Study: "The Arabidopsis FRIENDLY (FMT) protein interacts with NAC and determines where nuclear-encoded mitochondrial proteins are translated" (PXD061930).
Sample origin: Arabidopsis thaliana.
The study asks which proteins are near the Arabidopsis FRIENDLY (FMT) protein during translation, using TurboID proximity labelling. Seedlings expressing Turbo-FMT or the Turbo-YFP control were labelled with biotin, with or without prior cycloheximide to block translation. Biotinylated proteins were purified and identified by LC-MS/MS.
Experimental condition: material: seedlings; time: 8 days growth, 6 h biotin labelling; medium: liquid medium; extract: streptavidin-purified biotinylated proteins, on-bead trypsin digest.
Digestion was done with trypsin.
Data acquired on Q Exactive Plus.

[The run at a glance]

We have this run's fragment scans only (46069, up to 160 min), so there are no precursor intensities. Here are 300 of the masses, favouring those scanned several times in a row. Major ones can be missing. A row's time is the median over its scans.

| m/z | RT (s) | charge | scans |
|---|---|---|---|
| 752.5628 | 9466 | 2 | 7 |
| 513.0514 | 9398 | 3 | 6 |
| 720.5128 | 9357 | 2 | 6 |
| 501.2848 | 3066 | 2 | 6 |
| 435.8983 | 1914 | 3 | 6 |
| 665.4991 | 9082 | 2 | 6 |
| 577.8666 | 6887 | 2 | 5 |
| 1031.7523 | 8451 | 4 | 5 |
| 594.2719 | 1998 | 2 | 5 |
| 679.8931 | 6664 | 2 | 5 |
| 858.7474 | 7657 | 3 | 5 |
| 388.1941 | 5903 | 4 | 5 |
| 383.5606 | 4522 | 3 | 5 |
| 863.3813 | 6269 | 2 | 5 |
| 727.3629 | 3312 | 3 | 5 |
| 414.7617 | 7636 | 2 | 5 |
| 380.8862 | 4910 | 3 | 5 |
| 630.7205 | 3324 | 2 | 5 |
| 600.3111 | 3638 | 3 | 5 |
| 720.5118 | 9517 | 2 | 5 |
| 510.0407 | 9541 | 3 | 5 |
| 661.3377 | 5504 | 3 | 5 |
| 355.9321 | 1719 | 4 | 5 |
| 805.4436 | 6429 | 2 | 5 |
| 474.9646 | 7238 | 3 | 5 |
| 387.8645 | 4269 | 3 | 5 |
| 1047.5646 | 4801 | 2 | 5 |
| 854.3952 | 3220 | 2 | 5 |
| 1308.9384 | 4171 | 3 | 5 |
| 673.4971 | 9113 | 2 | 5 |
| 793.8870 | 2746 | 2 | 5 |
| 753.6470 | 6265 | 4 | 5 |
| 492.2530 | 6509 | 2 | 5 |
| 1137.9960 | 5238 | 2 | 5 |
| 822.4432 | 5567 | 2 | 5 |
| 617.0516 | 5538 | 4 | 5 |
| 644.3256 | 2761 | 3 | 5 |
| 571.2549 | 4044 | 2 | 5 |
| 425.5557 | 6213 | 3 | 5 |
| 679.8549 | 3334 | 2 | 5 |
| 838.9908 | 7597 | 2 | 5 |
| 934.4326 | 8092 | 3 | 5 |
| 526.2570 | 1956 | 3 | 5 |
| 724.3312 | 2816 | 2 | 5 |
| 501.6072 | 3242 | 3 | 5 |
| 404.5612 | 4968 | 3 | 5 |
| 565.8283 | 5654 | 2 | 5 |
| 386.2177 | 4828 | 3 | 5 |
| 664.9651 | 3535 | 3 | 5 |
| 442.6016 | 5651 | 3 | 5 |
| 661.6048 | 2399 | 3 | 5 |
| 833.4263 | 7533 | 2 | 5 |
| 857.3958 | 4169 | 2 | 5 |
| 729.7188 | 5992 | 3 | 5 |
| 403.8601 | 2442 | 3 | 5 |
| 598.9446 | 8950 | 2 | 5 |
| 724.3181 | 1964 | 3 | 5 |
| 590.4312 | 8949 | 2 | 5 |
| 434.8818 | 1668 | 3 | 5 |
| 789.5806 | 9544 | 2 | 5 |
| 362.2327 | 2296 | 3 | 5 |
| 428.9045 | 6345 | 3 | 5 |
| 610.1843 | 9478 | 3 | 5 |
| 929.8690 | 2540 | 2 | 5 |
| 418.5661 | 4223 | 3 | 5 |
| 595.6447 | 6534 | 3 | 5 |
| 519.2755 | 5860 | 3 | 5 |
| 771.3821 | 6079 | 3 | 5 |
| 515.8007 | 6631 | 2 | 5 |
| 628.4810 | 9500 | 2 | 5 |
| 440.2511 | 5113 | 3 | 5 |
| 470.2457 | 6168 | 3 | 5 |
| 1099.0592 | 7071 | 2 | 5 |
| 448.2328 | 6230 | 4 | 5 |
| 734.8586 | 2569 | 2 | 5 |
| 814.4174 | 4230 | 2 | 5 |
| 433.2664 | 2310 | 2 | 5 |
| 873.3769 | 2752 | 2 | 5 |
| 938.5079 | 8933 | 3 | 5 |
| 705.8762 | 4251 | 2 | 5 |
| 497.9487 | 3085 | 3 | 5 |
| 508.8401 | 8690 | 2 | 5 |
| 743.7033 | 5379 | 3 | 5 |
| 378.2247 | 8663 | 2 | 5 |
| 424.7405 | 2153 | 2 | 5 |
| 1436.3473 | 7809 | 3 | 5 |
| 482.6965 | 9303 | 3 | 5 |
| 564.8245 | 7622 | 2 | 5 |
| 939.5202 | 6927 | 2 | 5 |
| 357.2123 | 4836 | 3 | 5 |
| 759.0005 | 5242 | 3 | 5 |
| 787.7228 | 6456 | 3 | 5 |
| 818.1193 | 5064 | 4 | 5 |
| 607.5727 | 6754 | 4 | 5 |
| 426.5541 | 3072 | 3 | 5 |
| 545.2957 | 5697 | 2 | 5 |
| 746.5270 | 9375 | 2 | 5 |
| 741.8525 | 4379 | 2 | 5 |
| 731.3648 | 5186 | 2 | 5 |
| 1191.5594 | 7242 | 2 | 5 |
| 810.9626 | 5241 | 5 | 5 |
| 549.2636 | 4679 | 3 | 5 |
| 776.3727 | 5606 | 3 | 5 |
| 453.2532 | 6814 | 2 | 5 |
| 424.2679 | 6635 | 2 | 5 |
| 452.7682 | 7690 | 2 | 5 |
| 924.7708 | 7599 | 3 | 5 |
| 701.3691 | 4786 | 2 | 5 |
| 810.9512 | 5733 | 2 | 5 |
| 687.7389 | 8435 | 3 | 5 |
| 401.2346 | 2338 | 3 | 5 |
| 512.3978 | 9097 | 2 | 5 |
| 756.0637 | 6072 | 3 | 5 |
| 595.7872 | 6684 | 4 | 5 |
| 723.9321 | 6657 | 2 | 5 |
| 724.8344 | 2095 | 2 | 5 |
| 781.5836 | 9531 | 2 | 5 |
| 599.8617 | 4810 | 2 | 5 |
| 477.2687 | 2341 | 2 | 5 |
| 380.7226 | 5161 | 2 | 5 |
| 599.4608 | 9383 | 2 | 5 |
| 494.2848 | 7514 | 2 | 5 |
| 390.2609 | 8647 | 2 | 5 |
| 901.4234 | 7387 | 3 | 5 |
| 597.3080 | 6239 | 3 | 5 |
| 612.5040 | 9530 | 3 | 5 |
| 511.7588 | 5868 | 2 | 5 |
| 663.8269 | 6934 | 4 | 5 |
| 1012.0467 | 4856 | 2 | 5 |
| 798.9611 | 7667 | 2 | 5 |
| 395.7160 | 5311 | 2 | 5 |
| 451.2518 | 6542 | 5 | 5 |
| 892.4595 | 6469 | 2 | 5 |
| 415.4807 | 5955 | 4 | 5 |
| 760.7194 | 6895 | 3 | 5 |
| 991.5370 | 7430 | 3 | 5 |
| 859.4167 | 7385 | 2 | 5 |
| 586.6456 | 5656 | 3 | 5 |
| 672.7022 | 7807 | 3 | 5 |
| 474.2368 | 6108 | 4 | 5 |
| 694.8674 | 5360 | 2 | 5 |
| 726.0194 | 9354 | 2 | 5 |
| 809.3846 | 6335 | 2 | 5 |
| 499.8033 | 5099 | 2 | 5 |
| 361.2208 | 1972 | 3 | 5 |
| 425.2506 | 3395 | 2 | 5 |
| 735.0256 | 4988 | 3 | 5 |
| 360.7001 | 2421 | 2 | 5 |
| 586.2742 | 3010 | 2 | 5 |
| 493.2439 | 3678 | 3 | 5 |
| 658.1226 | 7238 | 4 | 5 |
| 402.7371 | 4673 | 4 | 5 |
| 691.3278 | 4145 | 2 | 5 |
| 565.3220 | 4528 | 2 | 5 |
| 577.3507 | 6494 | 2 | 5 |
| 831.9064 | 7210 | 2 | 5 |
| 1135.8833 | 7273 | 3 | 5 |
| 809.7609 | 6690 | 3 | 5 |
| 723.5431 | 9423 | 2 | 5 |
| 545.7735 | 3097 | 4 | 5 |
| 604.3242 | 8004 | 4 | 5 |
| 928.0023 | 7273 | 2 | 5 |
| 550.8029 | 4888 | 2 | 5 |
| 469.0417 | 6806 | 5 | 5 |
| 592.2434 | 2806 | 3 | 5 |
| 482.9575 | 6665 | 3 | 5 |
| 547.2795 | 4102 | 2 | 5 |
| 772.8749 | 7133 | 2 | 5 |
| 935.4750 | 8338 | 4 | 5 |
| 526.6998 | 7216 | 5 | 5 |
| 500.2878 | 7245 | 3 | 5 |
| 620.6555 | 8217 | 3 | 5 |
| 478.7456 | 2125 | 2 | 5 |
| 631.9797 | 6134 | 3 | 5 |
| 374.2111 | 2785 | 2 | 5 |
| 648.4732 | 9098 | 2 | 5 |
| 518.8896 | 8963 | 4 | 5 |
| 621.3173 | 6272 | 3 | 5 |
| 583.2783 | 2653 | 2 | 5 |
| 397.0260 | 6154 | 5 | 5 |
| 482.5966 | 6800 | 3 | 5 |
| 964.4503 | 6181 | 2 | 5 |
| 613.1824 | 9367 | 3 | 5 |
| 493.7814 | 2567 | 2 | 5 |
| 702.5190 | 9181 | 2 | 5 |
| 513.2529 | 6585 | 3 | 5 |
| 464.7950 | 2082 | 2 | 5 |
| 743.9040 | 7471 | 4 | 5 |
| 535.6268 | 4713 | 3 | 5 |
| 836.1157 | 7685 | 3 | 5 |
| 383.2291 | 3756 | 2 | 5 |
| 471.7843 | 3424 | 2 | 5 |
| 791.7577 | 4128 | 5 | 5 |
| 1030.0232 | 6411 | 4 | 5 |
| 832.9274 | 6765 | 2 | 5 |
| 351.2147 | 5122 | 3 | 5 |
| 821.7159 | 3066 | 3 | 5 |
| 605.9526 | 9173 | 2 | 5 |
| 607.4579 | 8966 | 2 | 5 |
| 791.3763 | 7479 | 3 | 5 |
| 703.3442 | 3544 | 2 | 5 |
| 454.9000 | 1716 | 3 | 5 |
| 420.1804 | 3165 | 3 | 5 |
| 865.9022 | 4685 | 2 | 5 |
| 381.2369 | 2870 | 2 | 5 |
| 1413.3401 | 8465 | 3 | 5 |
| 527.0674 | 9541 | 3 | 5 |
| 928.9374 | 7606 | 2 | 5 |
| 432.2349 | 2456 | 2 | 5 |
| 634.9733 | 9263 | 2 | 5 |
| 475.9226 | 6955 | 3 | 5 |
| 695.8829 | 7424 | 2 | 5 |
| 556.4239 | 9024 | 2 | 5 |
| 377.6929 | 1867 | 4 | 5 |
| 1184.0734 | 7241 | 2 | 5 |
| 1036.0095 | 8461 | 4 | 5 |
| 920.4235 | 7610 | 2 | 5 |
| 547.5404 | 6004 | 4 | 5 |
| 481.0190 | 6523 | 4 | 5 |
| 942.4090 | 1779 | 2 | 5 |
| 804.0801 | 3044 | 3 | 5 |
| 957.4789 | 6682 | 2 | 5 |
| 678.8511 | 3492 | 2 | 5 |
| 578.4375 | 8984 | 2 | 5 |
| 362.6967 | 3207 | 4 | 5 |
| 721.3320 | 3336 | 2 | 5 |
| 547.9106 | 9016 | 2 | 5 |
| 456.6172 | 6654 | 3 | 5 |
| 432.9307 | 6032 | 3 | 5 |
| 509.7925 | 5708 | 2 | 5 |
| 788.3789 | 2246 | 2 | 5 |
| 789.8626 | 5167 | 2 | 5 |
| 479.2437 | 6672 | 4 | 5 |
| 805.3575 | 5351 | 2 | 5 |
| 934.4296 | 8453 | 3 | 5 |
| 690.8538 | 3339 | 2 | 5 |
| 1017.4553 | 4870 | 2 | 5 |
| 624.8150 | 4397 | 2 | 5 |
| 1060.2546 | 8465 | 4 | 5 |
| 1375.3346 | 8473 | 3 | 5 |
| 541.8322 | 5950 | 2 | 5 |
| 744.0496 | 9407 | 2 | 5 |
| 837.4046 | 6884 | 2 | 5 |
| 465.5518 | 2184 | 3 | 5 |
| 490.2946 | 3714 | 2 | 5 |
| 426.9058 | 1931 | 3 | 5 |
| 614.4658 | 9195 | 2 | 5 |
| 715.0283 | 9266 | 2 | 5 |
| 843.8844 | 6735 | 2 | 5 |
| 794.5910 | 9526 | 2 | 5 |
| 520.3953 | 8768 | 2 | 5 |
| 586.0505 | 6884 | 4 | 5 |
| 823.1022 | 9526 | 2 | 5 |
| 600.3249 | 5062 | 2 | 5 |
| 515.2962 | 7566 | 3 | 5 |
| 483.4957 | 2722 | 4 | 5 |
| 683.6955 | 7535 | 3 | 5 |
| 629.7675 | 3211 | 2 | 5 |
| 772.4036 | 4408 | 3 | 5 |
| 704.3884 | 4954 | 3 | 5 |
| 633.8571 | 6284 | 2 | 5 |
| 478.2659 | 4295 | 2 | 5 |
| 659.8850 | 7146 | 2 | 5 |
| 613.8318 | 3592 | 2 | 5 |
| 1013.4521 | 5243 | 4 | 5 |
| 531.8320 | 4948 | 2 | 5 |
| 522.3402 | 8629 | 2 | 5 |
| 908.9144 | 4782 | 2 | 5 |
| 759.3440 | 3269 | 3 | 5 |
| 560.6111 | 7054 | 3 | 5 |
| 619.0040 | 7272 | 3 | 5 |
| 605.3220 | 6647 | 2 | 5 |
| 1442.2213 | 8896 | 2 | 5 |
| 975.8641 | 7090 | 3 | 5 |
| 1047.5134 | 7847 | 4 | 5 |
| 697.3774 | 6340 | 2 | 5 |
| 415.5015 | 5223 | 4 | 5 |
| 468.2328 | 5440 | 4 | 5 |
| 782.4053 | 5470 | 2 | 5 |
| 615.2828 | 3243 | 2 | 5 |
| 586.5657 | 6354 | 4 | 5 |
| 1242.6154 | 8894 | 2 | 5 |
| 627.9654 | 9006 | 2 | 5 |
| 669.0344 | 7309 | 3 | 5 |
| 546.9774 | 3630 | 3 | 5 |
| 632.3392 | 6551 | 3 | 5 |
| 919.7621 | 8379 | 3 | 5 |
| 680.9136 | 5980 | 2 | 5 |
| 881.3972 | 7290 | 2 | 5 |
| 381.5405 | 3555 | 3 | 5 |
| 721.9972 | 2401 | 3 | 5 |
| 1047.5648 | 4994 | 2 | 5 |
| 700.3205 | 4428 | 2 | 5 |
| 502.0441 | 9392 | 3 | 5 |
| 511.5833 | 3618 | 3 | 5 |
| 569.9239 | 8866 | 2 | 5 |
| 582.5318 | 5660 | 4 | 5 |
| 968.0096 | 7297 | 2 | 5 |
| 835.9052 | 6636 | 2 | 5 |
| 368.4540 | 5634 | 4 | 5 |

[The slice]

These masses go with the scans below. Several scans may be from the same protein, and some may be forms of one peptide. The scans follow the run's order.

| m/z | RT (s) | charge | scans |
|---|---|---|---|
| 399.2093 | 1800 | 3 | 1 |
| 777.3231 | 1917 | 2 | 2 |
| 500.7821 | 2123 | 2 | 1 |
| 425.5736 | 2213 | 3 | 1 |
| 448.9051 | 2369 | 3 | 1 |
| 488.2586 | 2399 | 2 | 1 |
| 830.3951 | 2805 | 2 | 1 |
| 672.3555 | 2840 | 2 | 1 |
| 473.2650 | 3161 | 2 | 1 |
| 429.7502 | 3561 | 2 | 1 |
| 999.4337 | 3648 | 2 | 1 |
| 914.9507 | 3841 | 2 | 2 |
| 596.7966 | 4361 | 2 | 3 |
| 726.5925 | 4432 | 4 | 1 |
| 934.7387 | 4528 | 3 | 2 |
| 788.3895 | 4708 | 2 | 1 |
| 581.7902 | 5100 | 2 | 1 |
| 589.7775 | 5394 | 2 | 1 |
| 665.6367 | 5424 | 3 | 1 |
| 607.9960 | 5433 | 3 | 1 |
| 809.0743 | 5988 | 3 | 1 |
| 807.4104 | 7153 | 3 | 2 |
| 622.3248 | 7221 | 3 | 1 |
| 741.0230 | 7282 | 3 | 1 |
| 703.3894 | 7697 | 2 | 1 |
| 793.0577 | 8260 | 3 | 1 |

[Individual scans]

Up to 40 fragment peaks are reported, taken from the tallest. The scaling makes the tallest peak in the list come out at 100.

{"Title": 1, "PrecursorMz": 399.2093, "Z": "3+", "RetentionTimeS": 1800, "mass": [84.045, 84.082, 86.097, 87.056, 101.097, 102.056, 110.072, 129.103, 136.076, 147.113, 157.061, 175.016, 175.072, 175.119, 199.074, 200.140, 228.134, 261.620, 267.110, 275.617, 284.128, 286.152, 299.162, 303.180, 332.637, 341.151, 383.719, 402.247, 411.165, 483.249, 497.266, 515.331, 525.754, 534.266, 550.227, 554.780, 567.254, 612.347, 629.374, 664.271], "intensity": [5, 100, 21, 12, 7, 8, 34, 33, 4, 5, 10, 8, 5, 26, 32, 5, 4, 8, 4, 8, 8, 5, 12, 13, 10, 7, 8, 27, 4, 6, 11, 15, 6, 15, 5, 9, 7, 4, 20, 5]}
Candidates:
1) KGDEHNIVQR (99%)
Fragment matches: Imm-E-18 84.045, Imm-K-17 84.082, Imm-L/I 86.097, Imm-N 87.056, Imm-E 102.056, Imm-H 110.072, y1 175.119, int. NI-28 200.140, int. NI 228.134, int. EH 267.110, b5-17(2+) 275.617, b5(2+) 284.128, y2-17 286.152, y7(3+) 299.162, y2 303.180, b6-17(2+) 332.637, b6(2+) 341.151, y6(2+) 383.719, y3 402.247, y4 515.331, y9-17(2+) 525.754, y9(2+) 534.266, b5-17 550.227, b5 567.254, y5-17 612.347, y5 629.374, b6-17 664.271

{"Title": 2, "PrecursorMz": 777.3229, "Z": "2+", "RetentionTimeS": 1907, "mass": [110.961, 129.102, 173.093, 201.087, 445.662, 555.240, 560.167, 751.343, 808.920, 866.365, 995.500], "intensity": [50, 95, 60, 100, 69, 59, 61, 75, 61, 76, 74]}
Candidates:
1) AEEDDKDDGMTATR (90%)
Fragment matches: a2 173.093, b2 201.087, y10(2+) 555.240, y7 751.343, y8 866.365

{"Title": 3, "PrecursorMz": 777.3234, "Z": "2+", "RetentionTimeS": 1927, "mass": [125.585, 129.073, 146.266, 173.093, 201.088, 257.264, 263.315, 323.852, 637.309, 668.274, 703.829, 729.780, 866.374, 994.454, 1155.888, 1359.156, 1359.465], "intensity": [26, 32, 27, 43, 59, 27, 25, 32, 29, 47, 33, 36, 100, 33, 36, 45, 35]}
Candidates:
1) AEEDDKDDGMTATR (60%)
Fragment matches: a2 173.093, b2 201.088, y12-18(2+) 668.274, y8 866.374, y9 994.454

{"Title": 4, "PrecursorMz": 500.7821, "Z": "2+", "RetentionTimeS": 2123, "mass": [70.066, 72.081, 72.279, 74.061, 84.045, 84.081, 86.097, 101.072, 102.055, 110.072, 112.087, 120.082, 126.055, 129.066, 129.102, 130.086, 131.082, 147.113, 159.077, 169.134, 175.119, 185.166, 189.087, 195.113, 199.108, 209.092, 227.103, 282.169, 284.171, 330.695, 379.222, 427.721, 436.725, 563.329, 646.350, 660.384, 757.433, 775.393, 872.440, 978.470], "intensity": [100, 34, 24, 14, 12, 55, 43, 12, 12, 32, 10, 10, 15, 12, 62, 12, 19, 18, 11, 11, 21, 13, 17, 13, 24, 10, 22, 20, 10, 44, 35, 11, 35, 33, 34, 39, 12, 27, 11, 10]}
Candidates:
1) AATPPPPPPR (70%)
Fragment matches: Imm-P 70.066, Imm-T 74.061, Imm-R-17 112.087, y1 175.119, y5(2+) 282.169, y6(2+) 330.695, y7(2+) 379.222, y5 563.329, y6 660.384, y7 757.433

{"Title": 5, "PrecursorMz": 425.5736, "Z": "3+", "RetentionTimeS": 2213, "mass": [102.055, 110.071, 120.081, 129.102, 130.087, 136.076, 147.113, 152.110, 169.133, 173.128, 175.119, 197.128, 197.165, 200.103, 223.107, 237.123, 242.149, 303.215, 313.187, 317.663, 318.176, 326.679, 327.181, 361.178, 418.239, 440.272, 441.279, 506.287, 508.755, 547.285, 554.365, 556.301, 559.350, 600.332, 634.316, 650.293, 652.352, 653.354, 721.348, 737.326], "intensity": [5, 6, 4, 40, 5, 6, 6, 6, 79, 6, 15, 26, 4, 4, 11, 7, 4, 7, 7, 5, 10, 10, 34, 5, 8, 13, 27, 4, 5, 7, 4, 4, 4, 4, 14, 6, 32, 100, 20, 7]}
Candidates:
1) KLQALSSEDRK (99%)
Fragment matches: Imm-E 102.055, y1-18 129.102, y1-17 130.087, y1 147.113, y2(2+) 152.110, y2 303.215, int. LQA 313.187, y5(2+) 317.663, y6(2+) 361.178, y3 418.239, b4 441.279, y9-17(2+) 508.755, y4 547.285, b5 554.365, y5 634.316, y6 721.348

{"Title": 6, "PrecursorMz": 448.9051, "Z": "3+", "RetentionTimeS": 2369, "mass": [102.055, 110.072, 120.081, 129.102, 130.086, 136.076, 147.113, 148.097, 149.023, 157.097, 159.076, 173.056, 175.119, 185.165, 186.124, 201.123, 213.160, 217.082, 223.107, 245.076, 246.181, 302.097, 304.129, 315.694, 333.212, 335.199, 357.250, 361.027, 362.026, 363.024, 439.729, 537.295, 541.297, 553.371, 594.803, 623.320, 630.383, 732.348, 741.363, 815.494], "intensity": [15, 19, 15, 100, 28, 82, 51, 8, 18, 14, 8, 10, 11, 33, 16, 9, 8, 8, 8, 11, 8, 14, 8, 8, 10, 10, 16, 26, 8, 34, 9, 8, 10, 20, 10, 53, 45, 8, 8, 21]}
Candidates:
1) VGDEEGKPTVSVK (99%)
Fragment matches: Imm-E 102.055, a2 129.102, y1-17 130.086, y1 147.113, b2 157.097, int. GD 173.056, int. GK 186.124, int. TV 201.123, int. DE-28 217.082, int. DE 245.076, y2 246.181, int. GDE 302.097, y6(2+) 315.694, y3 333.212, y10(2+) 537.295, y11(2+) 594.803, y12(2+) 623.320, y6 630.383, y8 815.494

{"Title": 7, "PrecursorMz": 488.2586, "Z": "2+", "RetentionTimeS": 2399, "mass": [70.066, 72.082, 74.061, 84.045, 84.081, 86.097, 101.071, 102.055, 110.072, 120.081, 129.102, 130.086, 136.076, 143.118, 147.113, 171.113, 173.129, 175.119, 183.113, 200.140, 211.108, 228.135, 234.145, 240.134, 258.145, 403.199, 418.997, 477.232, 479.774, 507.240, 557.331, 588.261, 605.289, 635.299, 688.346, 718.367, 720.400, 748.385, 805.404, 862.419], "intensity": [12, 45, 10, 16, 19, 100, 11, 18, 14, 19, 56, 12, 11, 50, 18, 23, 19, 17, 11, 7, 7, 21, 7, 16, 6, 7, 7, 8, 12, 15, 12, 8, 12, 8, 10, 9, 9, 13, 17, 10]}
Candidates:
1) LNLQADSSK (98%)
Fragment matches: Imm-Q-17 84.045, Imm-K-17 84.081, Imm-L/I 86.097, Imm-Q 101.071, y1-18 129.102, y1-17 130.086, y1 147.113, a2 200.140, b2-17 211.108, b2 228.135, y2 234.145, y5 507.240, y6 635.299, y7 748.385, y8 862.419
Apparently also in the isolation window: GLSIQNESK (2+, m/z 488.26): b2 171.113, b3 258.145, y4 477.232, y5 605.289, y7 805.404

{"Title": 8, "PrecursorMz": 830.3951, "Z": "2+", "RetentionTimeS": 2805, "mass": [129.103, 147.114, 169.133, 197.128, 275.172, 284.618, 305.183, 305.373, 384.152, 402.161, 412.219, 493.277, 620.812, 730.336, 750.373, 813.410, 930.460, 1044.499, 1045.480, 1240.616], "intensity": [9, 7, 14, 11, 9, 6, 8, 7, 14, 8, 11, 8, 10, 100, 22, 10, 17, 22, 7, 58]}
Candidates:
1) SGSSTPVNTVPENDGAK (90%)
Fragment matches: y1-18 129.103, y1 147.114, int. PV-28 169.133, int. PV 197.128, y3 275.172, b5-18 402.161, int. TPVN 412.219, y12(2+) 620.812, b8 730.336, b10 930.460, y10 1044.499, y12 1240.616

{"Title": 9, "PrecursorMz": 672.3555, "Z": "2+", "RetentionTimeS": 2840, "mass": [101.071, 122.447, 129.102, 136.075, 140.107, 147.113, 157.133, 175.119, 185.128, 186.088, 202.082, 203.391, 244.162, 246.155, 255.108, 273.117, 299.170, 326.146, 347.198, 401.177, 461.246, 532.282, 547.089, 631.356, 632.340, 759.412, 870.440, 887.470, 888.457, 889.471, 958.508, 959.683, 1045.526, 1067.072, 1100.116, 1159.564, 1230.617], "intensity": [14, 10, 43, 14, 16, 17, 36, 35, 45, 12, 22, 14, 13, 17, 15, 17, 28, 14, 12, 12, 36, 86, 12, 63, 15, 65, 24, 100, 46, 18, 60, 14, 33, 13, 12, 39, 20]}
Candidates:
1) IANSAQQVANTAR (99%)
Fragment matches: Imm-Q 101.071, a2 157.133, y1 175.119, b2 185.128, int. AN 186.088, int. NS 202.082, y2 246.155, int. ANS-18 255.108, int. ANS 273.117, b3 299.170, y3 347.198, int. NSAQ 401.177, y4 461.246, y5 532.282, y6 631.356, y7 759.412, y8-17 870.440, y8 887.470, y9 958.508, y10 1045.526, y11 1159.564, y12 1230.617

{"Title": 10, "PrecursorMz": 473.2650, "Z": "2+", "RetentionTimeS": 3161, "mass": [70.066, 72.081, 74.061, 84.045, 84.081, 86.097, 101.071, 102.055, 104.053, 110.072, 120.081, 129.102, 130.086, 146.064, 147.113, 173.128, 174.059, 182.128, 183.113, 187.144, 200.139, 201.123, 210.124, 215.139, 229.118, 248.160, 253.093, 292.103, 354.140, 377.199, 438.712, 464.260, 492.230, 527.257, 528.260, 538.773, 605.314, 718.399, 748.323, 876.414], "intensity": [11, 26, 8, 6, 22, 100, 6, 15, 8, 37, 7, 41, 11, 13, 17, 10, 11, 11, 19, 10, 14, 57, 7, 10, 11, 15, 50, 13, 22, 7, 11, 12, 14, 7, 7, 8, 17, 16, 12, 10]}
Candidates:
1) QVLLDETK (99%)
Fragment matches: Imm-V 72.081, Imm-T 74.061, Imm-E-18 84.045, Imm-K-17 84.081, Imm-L/I 86.097, a1 101.071, Imm-E 102.055, y1-18 129.102, y1-17 130.086, y1 147.113, a2 200.139, b2-18 210.124, y2 248.160, y3 377.199, prec-18(2+) 464.260, y4 492.230, y5 605.314, y6 718.399

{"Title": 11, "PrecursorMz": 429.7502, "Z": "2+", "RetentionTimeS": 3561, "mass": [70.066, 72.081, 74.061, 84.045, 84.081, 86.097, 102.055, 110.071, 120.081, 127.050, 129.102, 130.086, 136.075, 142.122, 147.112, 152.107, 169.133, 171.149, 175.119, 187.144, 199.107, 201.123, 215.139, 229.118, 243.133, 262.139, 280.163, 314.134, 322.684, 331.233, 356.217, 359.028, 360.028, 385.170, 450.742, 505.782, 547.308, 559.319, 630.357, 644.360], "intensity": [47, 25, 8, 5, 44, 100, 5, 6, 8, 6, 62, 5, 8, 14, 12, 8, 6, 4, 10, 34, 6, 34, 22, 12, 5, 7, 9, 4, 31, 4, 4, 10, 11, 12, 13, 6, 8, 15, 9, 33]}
Candidates:
1) LTPTDALK (98%)
Fragment matches: Imm-P 70.066, Imm-T 74.061, Imm-K-17 84.081, Imm-L/I 86.097, y1-18 129.102, y1-17 130.086, y1 147.112, a2 187.144, int. TP 199.107, b2 215.139, int. PTD 314.134, y6(2+) 322.684, y3 331.233, int. PTDA 385.170, y5 547.308, y6 644.360

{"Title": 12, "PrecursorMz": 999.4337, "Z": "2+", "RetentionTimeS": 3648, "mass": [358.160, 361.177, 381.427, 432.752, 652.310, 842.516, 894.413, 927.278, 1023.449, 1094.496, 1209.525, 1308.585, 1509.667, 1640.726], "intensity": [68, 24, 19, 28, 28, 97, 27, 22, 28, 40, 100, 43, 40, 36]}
Candidates:
1) IEDMSNVDAENQSSTTEK (90%)
Fragment matches: b3 358.160, y6 652.310, y8 894.413, y9 1023.449, y10 1094.496, y11 1209.525, y12 1308.585, y14 1509.667, y15 1640.726

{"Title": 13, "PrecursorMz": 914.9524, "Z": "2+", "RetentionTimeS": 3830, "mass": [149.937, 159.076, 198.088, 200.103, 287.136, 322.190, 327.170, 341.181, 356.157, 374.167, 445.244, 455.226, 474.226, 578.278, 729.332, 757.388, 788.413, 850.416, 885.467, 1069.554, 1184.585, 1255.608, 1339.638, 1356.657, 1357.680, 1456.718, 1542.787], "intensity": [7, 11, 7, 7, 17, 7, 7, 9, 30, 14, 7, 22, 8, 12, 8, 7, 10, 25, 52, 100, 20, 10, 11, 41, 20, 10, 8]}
Candidates:
1) SAQSVTADPSPPITDTNK (99%)
Fragment matches: b2 159.076, int. AQ 200.103, b3 287.136, b4-18 356.157, b4 374.167, b5-18 455.226, y5 578.278, y7 788.413, y8 885.467, y10 1069.554, y11 1184.585, y12 1255.608, y13-17 1339.638, y13 1356.657, y15 1542.787

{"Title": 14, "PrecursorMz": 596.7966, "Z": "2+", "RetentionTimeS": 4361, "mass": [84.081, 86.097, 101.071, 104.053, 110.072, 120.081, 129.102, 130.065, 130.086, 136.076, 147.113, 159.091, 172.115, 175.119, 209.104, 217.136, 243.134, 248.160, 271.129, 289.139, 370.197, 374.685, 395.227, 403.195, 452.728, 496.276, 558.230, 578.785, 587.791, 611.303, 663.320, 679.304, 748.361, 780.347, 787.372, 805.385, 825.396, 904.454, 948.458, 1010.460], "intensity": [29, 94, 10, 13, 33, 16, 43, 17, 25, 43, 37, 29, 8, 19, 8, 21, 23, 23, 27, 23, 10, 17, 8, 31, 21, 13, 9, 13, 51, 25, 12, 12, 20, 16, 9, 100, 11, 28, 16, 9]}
Candidates:
1) MIDAVMQSAAR (65%)
2) KDVWDMIER as its M+1 isotope (5%)
The evidence is split between these peptides.
Fragment matches for the first candidate: Imm-L/I 86.097, Imm-Q 101.071, Imm-M 104.053, y1 175.119, a2 217.136, prec-18(2+) 587.791, y6 663.320, y9 948.458

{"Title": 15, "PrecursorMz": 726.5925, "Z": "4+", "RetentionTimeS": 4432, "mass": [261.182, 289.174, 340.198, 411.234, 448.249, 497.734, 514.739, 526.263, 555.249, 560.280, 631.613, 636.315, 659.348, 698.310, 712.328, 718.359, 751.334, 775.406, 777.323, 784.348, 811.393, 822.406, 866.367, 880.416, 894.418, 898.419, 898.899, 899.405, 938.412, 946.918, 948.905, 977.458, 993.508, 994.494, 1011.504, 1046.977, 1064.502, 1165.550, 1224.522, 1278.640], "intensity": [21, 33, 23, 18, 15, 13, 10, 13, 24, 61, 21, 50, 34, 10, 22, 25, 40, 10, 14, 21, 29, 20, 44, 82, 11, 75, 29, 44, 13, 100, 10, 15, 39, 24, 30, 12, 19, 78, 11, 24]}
Against scan 2, the neutral mass is about 1349.71 Da heavier. Recurring here: scan 2's y7, y8 and y10(2+).
Candidates:
1) LSTHSGEVSLPGGKAEEDDKDDGMTATR (90%)
Fragment matches: int. PGGK 340.198, int. PGGKA 411.234, y4 448.249, y9(2+) 497.734, b5 526.263, y10(2+) 555.249, y18(3+) 631.613, y6 636.315, y20(3+) 698.310, b7 712.328, y7 751.334, y14(2+) 777.323, b8 811.393, y8 866.367, b9-18 880.416, b9 898.419, y18-17(2+) 938.412, y18(2+) 946.918, b10-18 993.508, b10 1011.504, y20(2+) 1046.977, y11 1224.522

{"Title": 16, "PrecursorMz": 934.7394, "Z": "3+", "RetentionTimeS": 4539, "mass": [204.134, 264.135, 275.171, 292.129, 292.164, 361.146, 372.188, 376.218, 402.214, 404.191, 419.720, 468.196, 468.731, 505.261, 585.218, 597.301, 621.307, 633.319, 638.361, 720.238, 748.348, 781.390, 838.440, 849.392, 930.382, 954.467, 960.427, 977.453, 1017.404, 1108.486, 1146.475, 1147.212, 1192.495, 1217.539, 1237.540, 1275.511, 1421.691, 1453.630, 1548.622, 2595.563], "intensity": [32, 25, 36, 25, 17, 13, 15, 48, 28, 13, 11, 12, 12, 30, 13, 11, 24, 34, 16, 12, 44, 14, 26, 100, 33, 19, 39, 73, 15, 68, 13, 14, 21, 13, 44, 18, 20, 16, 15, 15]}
Candidates:
1) QYKPPPSSSFDDSEEMQTDQETAGK (99%)
Fragment matches: y2 204.134, a2 264.135, y3 275.171, b2 292.129, int. YK 292.164, y4 376.218, b3-18 402.214, y5 505.261, b5-17 597.301, y6 633.319, y7 748.348, b7-17 781.390, y8 849.392, b9-18 954.467, y9-17 960.427, y9 977.453, y10 1108.486, b11-17 1217.539, y11 1237.540

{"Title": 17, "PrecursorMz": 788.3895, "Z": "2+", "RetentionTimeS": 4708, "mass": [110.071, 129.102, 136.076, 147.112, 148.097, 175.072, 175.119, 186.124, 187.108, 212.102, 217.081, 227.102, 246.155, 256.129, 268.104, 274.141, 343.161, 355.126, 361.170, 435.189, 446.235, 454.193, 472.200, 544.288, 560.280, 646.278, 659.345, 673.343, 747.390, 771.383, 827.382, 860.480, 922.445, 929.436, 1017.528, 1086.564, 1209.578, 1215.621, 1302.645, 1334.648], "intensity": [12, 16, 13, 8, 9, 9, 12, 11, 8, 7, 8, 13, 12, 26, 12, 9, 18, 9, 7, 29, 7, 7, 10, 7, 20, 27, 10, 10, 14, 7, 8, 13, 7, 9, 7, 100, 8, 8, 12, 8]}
Candidates:
1) SSVSEPELTEEQLK (99%)
Fragment matches: y1-18 129.102, y1 147.112, b2 175.072, int. SV 187.108, int. SE 217.081, int. EP 227.102, b3-18 256.129, b3 274.141, b4-18 343.161, b4 361.170, b5-18 472.200, y6 747.390, y7 860.480, y9 1086.564, y10 1215.621, y11 1302.645

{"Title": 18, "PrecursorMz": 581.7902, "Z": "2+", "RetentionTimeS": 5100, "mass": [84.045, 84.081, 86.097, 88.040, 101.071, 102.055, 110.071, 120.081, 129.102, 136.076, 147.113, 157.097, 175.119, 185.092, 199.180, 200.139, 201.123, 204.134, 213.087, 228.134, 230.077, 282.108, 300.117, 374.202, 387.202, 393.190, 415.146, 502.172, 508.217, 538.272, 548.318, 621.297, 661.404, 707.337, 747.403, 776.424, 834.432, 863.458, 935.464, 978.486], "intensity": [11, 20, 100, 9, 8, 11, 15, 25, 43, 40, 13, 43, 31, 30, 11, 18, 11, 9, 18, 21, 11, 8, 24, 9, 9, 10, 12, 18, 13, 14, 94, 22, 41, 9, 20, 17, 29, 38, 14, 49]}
Candidates:
1) SPDSDIPYIR (99%)
Fragment matches: Imm-L/I 86.097, Imm-D 88.040, Imm-Y 136.076, a2 157.097, y1 175.119, b2 185.092, int. PD 213.087, b3-18 282.108, b3 300.117, int. PDSD 415.146, b5 502.172, y9(2+) 538.272, y4 548.318, y5 661.404, y6 776.424, y7 863.458, y8 978.486

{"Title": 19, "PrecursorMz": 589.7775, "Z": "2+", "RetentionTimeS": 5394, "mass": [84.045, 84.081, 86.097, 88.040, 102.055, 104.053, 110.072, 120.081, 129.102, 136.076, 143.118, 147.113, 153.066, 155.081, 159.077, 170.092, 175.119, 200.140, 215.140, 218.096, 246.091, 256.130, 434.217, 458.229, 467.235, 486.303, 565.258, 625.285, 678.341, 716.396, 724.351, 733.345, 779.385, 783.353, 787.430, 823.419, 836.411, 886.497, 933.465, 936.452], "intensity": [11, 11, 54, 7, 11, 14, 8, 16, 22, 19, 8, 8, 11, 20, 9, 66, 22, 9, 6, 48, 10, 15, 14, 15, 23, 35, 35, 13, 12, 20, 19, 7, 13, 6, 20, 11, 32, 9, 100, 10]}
Candidates:
1) NMPGTIMAMGR (99%)
Fragment matches: Imm-L/I 86.097, Imm-M 104.053, int. PG 155.081, int. GT 159.077, y1 175.119, int. TI 215.140, a2 218.096, b2 246.091, int. PGT 256.130, y4 434.217, y9-18(2+) 458.229, y9(2+) 467.235, y5 565.258, y6 678.341, y7 779.385, y8 836.411, y9 933.465

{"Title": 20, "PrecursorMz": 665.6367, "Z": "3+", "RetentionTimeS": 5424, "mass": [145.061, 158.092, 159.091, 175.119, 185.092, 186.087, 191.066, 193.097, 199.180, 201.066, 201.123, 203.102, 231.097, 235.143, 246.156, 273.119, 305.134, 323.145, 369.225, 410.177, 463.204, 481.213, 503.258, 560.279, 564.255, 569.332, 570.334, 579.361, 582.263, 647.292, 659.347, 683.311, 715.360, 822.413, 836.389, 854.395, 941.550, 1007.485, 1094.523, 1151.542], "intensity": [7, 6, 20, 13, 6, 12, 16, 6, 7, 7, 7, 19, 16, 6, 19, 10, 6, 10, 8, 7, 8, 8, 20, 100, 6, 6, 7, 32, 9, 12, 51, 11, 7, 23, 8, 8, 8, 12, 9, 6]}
Candidates: unidentified

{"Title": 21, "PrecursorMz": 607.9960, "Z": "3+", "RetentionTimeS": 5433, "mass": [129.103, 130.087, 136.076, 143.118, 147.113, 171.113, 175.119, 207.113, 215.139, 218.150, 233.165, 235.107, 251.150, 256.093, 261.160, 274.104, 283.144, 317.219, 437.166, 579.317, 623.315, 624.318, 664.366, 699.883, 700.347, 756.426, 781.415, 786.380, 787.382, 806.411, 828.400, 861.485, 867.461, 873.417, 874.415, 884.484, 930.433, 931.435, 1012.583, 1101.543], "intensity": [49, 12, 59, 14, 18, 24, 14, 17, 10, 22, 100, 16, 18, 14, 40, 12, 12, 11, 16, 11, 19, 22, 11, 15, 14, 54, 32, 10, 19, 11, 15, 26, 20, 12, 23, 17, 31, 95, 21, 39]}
Candidates:
1) LFYASDIKQPNVEVAK (99%)
Fragment matches: y1-18 129.103, y1-17 130.087, Imm-Y 136.076, int. VA-28 143.118, y1 147.113, int. VA 171.113, int. YA-28 207.113, y2 218.150, a2 233.165, int. YA 235.107, int. ASD-18 256.093, b2 261.160, int. ASD 274.104, y3 317.219, int. YASD 437.166, y12(2+) 664.366, y13(2+) 699.883, y7 756.426, y14(2+) 781.415, y8-17 867.461, y8 884.484, y9 1012.583

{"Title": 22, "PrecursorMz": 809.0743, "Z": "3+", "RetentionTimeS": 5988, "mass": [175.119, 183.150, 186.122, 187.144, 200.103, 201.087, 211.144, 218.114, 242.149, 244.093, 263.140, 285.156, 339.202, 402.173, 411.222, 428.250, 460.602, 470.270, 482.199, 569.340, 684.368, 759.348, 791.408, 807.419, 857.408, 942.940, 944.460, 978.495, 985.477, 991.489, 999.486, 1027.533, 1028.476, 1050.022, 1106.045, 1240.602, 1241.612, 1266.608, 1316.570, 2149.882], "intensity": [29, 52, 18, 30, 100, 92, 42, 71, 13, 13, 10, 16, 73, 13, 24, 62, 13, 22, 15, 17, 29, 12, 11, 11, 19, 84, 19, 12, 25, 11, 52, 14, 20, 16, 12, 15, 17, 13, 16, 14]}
Candidates:
1) GKGQVVDGDN[Deamidated]GIVYTHQDIPIQA (60%)
Fragment matches: int. IP-28 183.150, b2 186.122, y2-18 200.103, y2-17 201.087, int. IP 211.144, y2 218.114, int. IQ 242.149, int. QD 244.093, int. VY 263.140, int. GQV 285.156, int. PIQ 339.202, y4-17 411.222, y4 428.250, b5 470.270, int. THQD 482.199, b6 569.340, b7 684.368, b18(2+) 942.940, b19(2+) 999.486, b11 1028.476, b13 1240.602, b13 isotope 1241.612

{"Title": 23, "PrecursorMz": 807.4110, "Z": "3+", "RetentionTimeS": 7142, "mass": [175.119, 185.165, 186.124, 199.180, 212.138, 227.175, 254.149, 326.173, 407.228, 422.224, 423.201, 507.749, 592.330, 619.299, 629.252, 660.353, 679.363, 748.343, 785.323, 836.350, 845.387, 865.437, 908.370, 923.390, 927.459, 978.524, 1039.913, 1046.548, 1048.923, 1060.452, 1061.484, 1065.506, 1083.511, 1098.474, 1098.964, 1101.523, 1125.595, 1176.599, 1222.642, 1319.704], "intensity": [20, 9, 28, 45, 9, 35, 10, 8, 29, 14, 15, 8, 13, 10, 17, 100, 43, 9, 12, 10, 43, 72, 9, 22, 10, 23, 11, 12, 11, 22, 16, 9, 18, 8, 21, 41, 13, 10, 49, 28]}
Candidates:
1) LGKPPSSMESSPPFIWSGLSSTK (90%)
Fragment matches: int. GK 186.124, y4 422.224, b10(2+) 507.749, y6 592.330, y12(2+) 660.353, y7 679.363, y8 865.437, b9 927.459, y9 978.524, b11-18 1083.511, b11 1101.523, y10 1125.595, y11 1222.642, y12 1319.704

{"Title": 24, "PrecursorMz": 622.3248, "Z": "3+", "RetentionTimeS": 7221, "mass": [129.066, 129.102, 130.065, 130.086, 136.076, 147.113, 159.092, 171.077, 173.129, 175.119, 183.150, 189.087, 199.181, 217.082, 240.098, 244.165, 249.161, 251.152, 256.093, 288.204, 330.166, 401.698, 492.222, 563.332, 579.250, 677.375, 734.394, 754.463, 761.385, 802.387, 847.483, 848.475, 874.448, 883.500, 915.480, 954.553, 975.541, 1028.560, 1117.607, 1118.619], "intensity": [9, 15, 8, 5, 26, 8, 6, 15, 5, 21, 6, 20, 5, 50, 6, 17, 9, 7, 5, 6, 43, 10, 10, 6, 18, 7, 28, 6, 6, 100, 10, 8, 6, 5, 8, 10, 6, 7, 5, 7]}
Candidates:
1) LYEQQVEQLGNFQLR (99%)
Fragment matches: Imm-Y 136.076, y1 175.119, a2 249.161, y2 288.204, y4 563.332, y5 677.375, y6 734.394, b6 761.385, y7 847.483, y8 975.541

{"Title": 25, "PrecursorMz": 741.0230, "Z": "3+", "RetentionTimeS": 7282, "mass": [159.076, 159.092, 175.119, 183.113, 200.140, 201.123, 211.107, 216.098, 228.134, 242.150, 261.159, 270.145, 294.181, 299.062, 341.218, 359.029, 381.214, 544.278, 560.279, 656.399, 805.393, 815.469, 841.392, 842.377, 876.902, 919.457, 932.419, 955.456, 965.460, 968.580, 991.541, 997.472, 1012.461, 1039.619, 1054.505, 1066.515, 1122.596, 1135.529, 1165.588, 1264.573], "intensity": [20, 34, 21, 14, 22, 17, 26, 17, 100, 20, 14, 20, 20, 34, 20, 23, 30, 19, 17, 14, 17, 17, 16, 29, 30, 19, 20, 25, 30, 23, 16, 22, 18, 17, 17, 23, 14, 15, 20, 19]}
Candidates:
1) LNLQADSSKESEDFLYSFK (90%)
Fragment matches: a2 200.140, b2-17 211.107, b2 228.134, int. LQ 242.150, int. FL 261.159, y2 294.181, b3 341.218, y3 381.214, y4 544.278, y14(2+) 841.392, y15(2+) 876.902, y7 919.457, y16-17(2+) 932.419, y17(2+) 997.472, y18(2+) 1054.505, y9 1135.529, y10 1264.573

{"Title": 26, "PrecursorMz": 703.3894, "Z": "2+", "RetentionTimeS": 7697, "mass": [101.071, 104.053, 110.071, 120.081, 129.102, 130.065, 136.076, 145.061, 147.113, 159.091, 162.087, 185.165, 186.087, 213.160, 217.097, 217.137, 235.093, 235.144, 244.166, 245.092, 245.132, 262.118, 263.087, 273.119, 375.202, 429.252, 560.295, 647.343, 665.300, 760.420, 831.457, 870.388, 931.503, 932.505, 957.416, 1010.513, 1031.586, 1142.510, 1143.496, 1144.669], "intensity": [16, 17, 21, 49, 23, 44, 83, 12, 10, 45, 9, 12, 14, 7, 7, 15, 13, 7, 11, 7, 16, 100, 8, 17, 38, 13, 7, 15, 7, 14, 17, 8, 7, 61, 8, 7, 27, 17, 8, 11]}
Candidates:
1) FNLVTALSNVEAK (99%)
Fragment matches: Imm-F 120.081, y1-18 129.102, y1 147.113, int. LV-28 185.165, int. LV 213.160, b2-17 245.092, b2 262.118, b3 375.202, y6 647.343, y7 760.420, y8 831.457, y9 932.505, y11 1144.669

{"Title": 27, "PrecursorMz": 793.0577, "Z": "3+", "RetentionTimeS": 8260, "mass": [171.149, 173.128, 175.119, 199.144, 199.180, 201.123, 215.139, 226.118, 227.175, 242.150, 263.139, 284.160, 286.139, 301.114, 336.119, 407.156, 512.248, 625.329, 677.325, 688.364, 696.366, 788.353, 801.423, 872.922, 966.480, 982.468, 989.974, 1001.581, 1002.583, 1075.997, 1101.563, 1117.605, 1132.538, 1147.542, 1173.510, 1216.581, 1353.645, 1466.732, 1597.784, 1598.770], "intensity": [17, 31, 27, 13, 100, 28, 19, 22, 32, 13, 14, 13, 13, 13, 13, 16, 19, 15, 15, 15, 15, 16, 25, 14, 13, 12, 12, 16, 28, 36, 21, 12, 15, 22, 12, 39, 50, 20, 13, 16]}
Candidates:
1) ILGDYAFMLHDYELALSSYR (99%)
Fragment matches: int. LS-28 173.128, y1 175.119, a2 199.180, int. LS 201.123, b2 227.175, int. LGD 286.139, int. GDY 336.119, int. GDYA 407.156, y4 512.248, y5 625.329, y11(2+) 677.325, y6 696.366, y14(2+) 872.922, y16(2+) 989.974, y18(2+) 1075.997, y9 1101.563, y19(2+) 1132.538, y10 1216.581, y11 1353.645, y12 1466.732, y13 1597.784

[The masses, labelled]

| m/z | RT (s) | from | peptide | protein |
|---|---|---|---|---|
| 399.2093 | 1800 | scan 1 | KGDEHNIVQR | TRAPPC8 |
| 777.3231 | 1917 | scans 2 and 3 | AEEDDKDDGMTATR | NUDT15 |
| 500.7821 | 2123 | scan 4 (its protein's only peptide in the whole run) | AATPPPPPPR (uncertain) | Putative extensin (Q9ZNU3), if the peptide is right (rests on one peptide) |
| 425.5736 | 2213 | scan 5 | KLQALSSEDRK | P5CSA (or a close relative) |
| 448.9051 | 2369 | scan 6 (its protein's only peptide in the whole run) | VGDEEGKPTVSVK | Cellulose synthase (A0A7G2F7Q9) (rests on one peptide) |
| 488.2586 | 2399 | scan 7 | LNLQADSSK | RBR-type E3 ubiquitin transferase (A0A5S9WKT1) |
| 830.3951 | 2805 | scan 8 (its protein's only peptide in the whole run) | SGSSTPVNTVPENDGAK | CLB (rests on one peptide) |
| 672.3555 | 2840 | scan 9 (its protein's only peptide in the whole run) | IANSAQQVANTAR | VPS35A (rests on one peptide) |
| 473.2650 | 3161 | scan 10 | QVLLDETK | At3g58180 |
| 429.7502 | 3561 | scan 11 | LTPTDALK | TRAPPC8 |
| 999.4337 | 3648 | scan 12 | IEDMSNVDAENQSSTTEK | At3g58180 |
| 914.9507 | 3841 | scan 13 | SAQSVTADPSPPITDTNK | DHAD |
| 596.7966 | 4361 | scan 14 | MIDAVMQSAAR (uncertain) | AGD3, if the peptide is right |
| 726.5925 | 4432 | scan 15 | LSTHSGEVSLPGGKAEEDDKDDGMTATR | NUDT15 |
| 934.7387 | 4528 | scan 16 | QYKPPPSSSFDDSEEMQTDQETAGK | NUDT15 |
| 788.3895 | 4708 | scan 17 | SSVSEPELTEEQLK | RBR-type E3 ubiquitin transferase (A0A5S9WKT1) |
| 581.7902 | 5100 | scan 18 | SPDSDIPYIR | RBR-type E3 ubiquitin transferase (A0A5S9WKT1) |
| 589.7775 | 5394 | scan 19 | NMPGTIMAMGR | DHAD |
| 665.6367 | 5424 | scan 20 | unassigned | - |
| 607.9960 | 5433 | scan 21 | LFYASDIKQPNVEVAK | TRAPPC8 |
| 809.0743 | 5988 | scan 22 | GKGQVVDGDN[Deamidated]GIVYTHQDIPIQA (uncertain) | P5CSA, if the peptide is right |
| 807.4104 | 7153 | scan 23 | LGKPPSSMESSPPFIWSGLSSTK | TRAPPC8 |
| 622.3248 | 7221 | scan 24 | LYEQQVEQLGNFQLR | VPS32.1 |
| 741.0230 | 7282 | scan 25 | LNLQADSSKESEDFLYSFK | RBR-type E3 ubiquitin transferase (A0A5S9WKT1) |
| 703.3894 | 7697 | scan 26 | FNLVTALSNVEAK | AGD3 |
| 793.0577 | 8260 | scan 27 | ILGDYAFMLHDYELALSSYR | TRAPPC8 |

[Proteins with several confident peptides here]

- Scans 1, 11, 21, 23 and 27: 5 peptides of Tetratricopeptide repeat (TPR)-like superfamily protein (TRAPPC8, F4KCR0). These scans cover residues 74-89, 337-356, 775-782, 855-864 and 1191-1213 of its 1272 residues.
- Scans 2, 15 and 16: 3 peptides of Nudix hydrolase 15, mitochondrial (NUDT15, Q8GYB1). These scans cover residues 52-76 and 127-154 of its 285 residues. Scan 3 may belong here too.
- Scans 7, 17, 18 and 25: 4 peptides of RBR-type E3 ubiquitin transferase (C24_LOCUS3191, A0A5S9WKT1). These scans cover residues 170-183, 234-252 and 351-360 of its 688 residues.
- Scans 10 and 12: 2 peptides of Deoxyhypusine hydroxylase (At3g58180, Q94JW0). These scans cover residues 137-154 and 177-184 of its 314 residues.
- Scans 13 and 19: 2 peptides of Dihydroxy-acid dehydratase, chloroplastic (DHAD, Q9LIR4). These scans cover residues 35-52 and 176-186 of its 608 residues.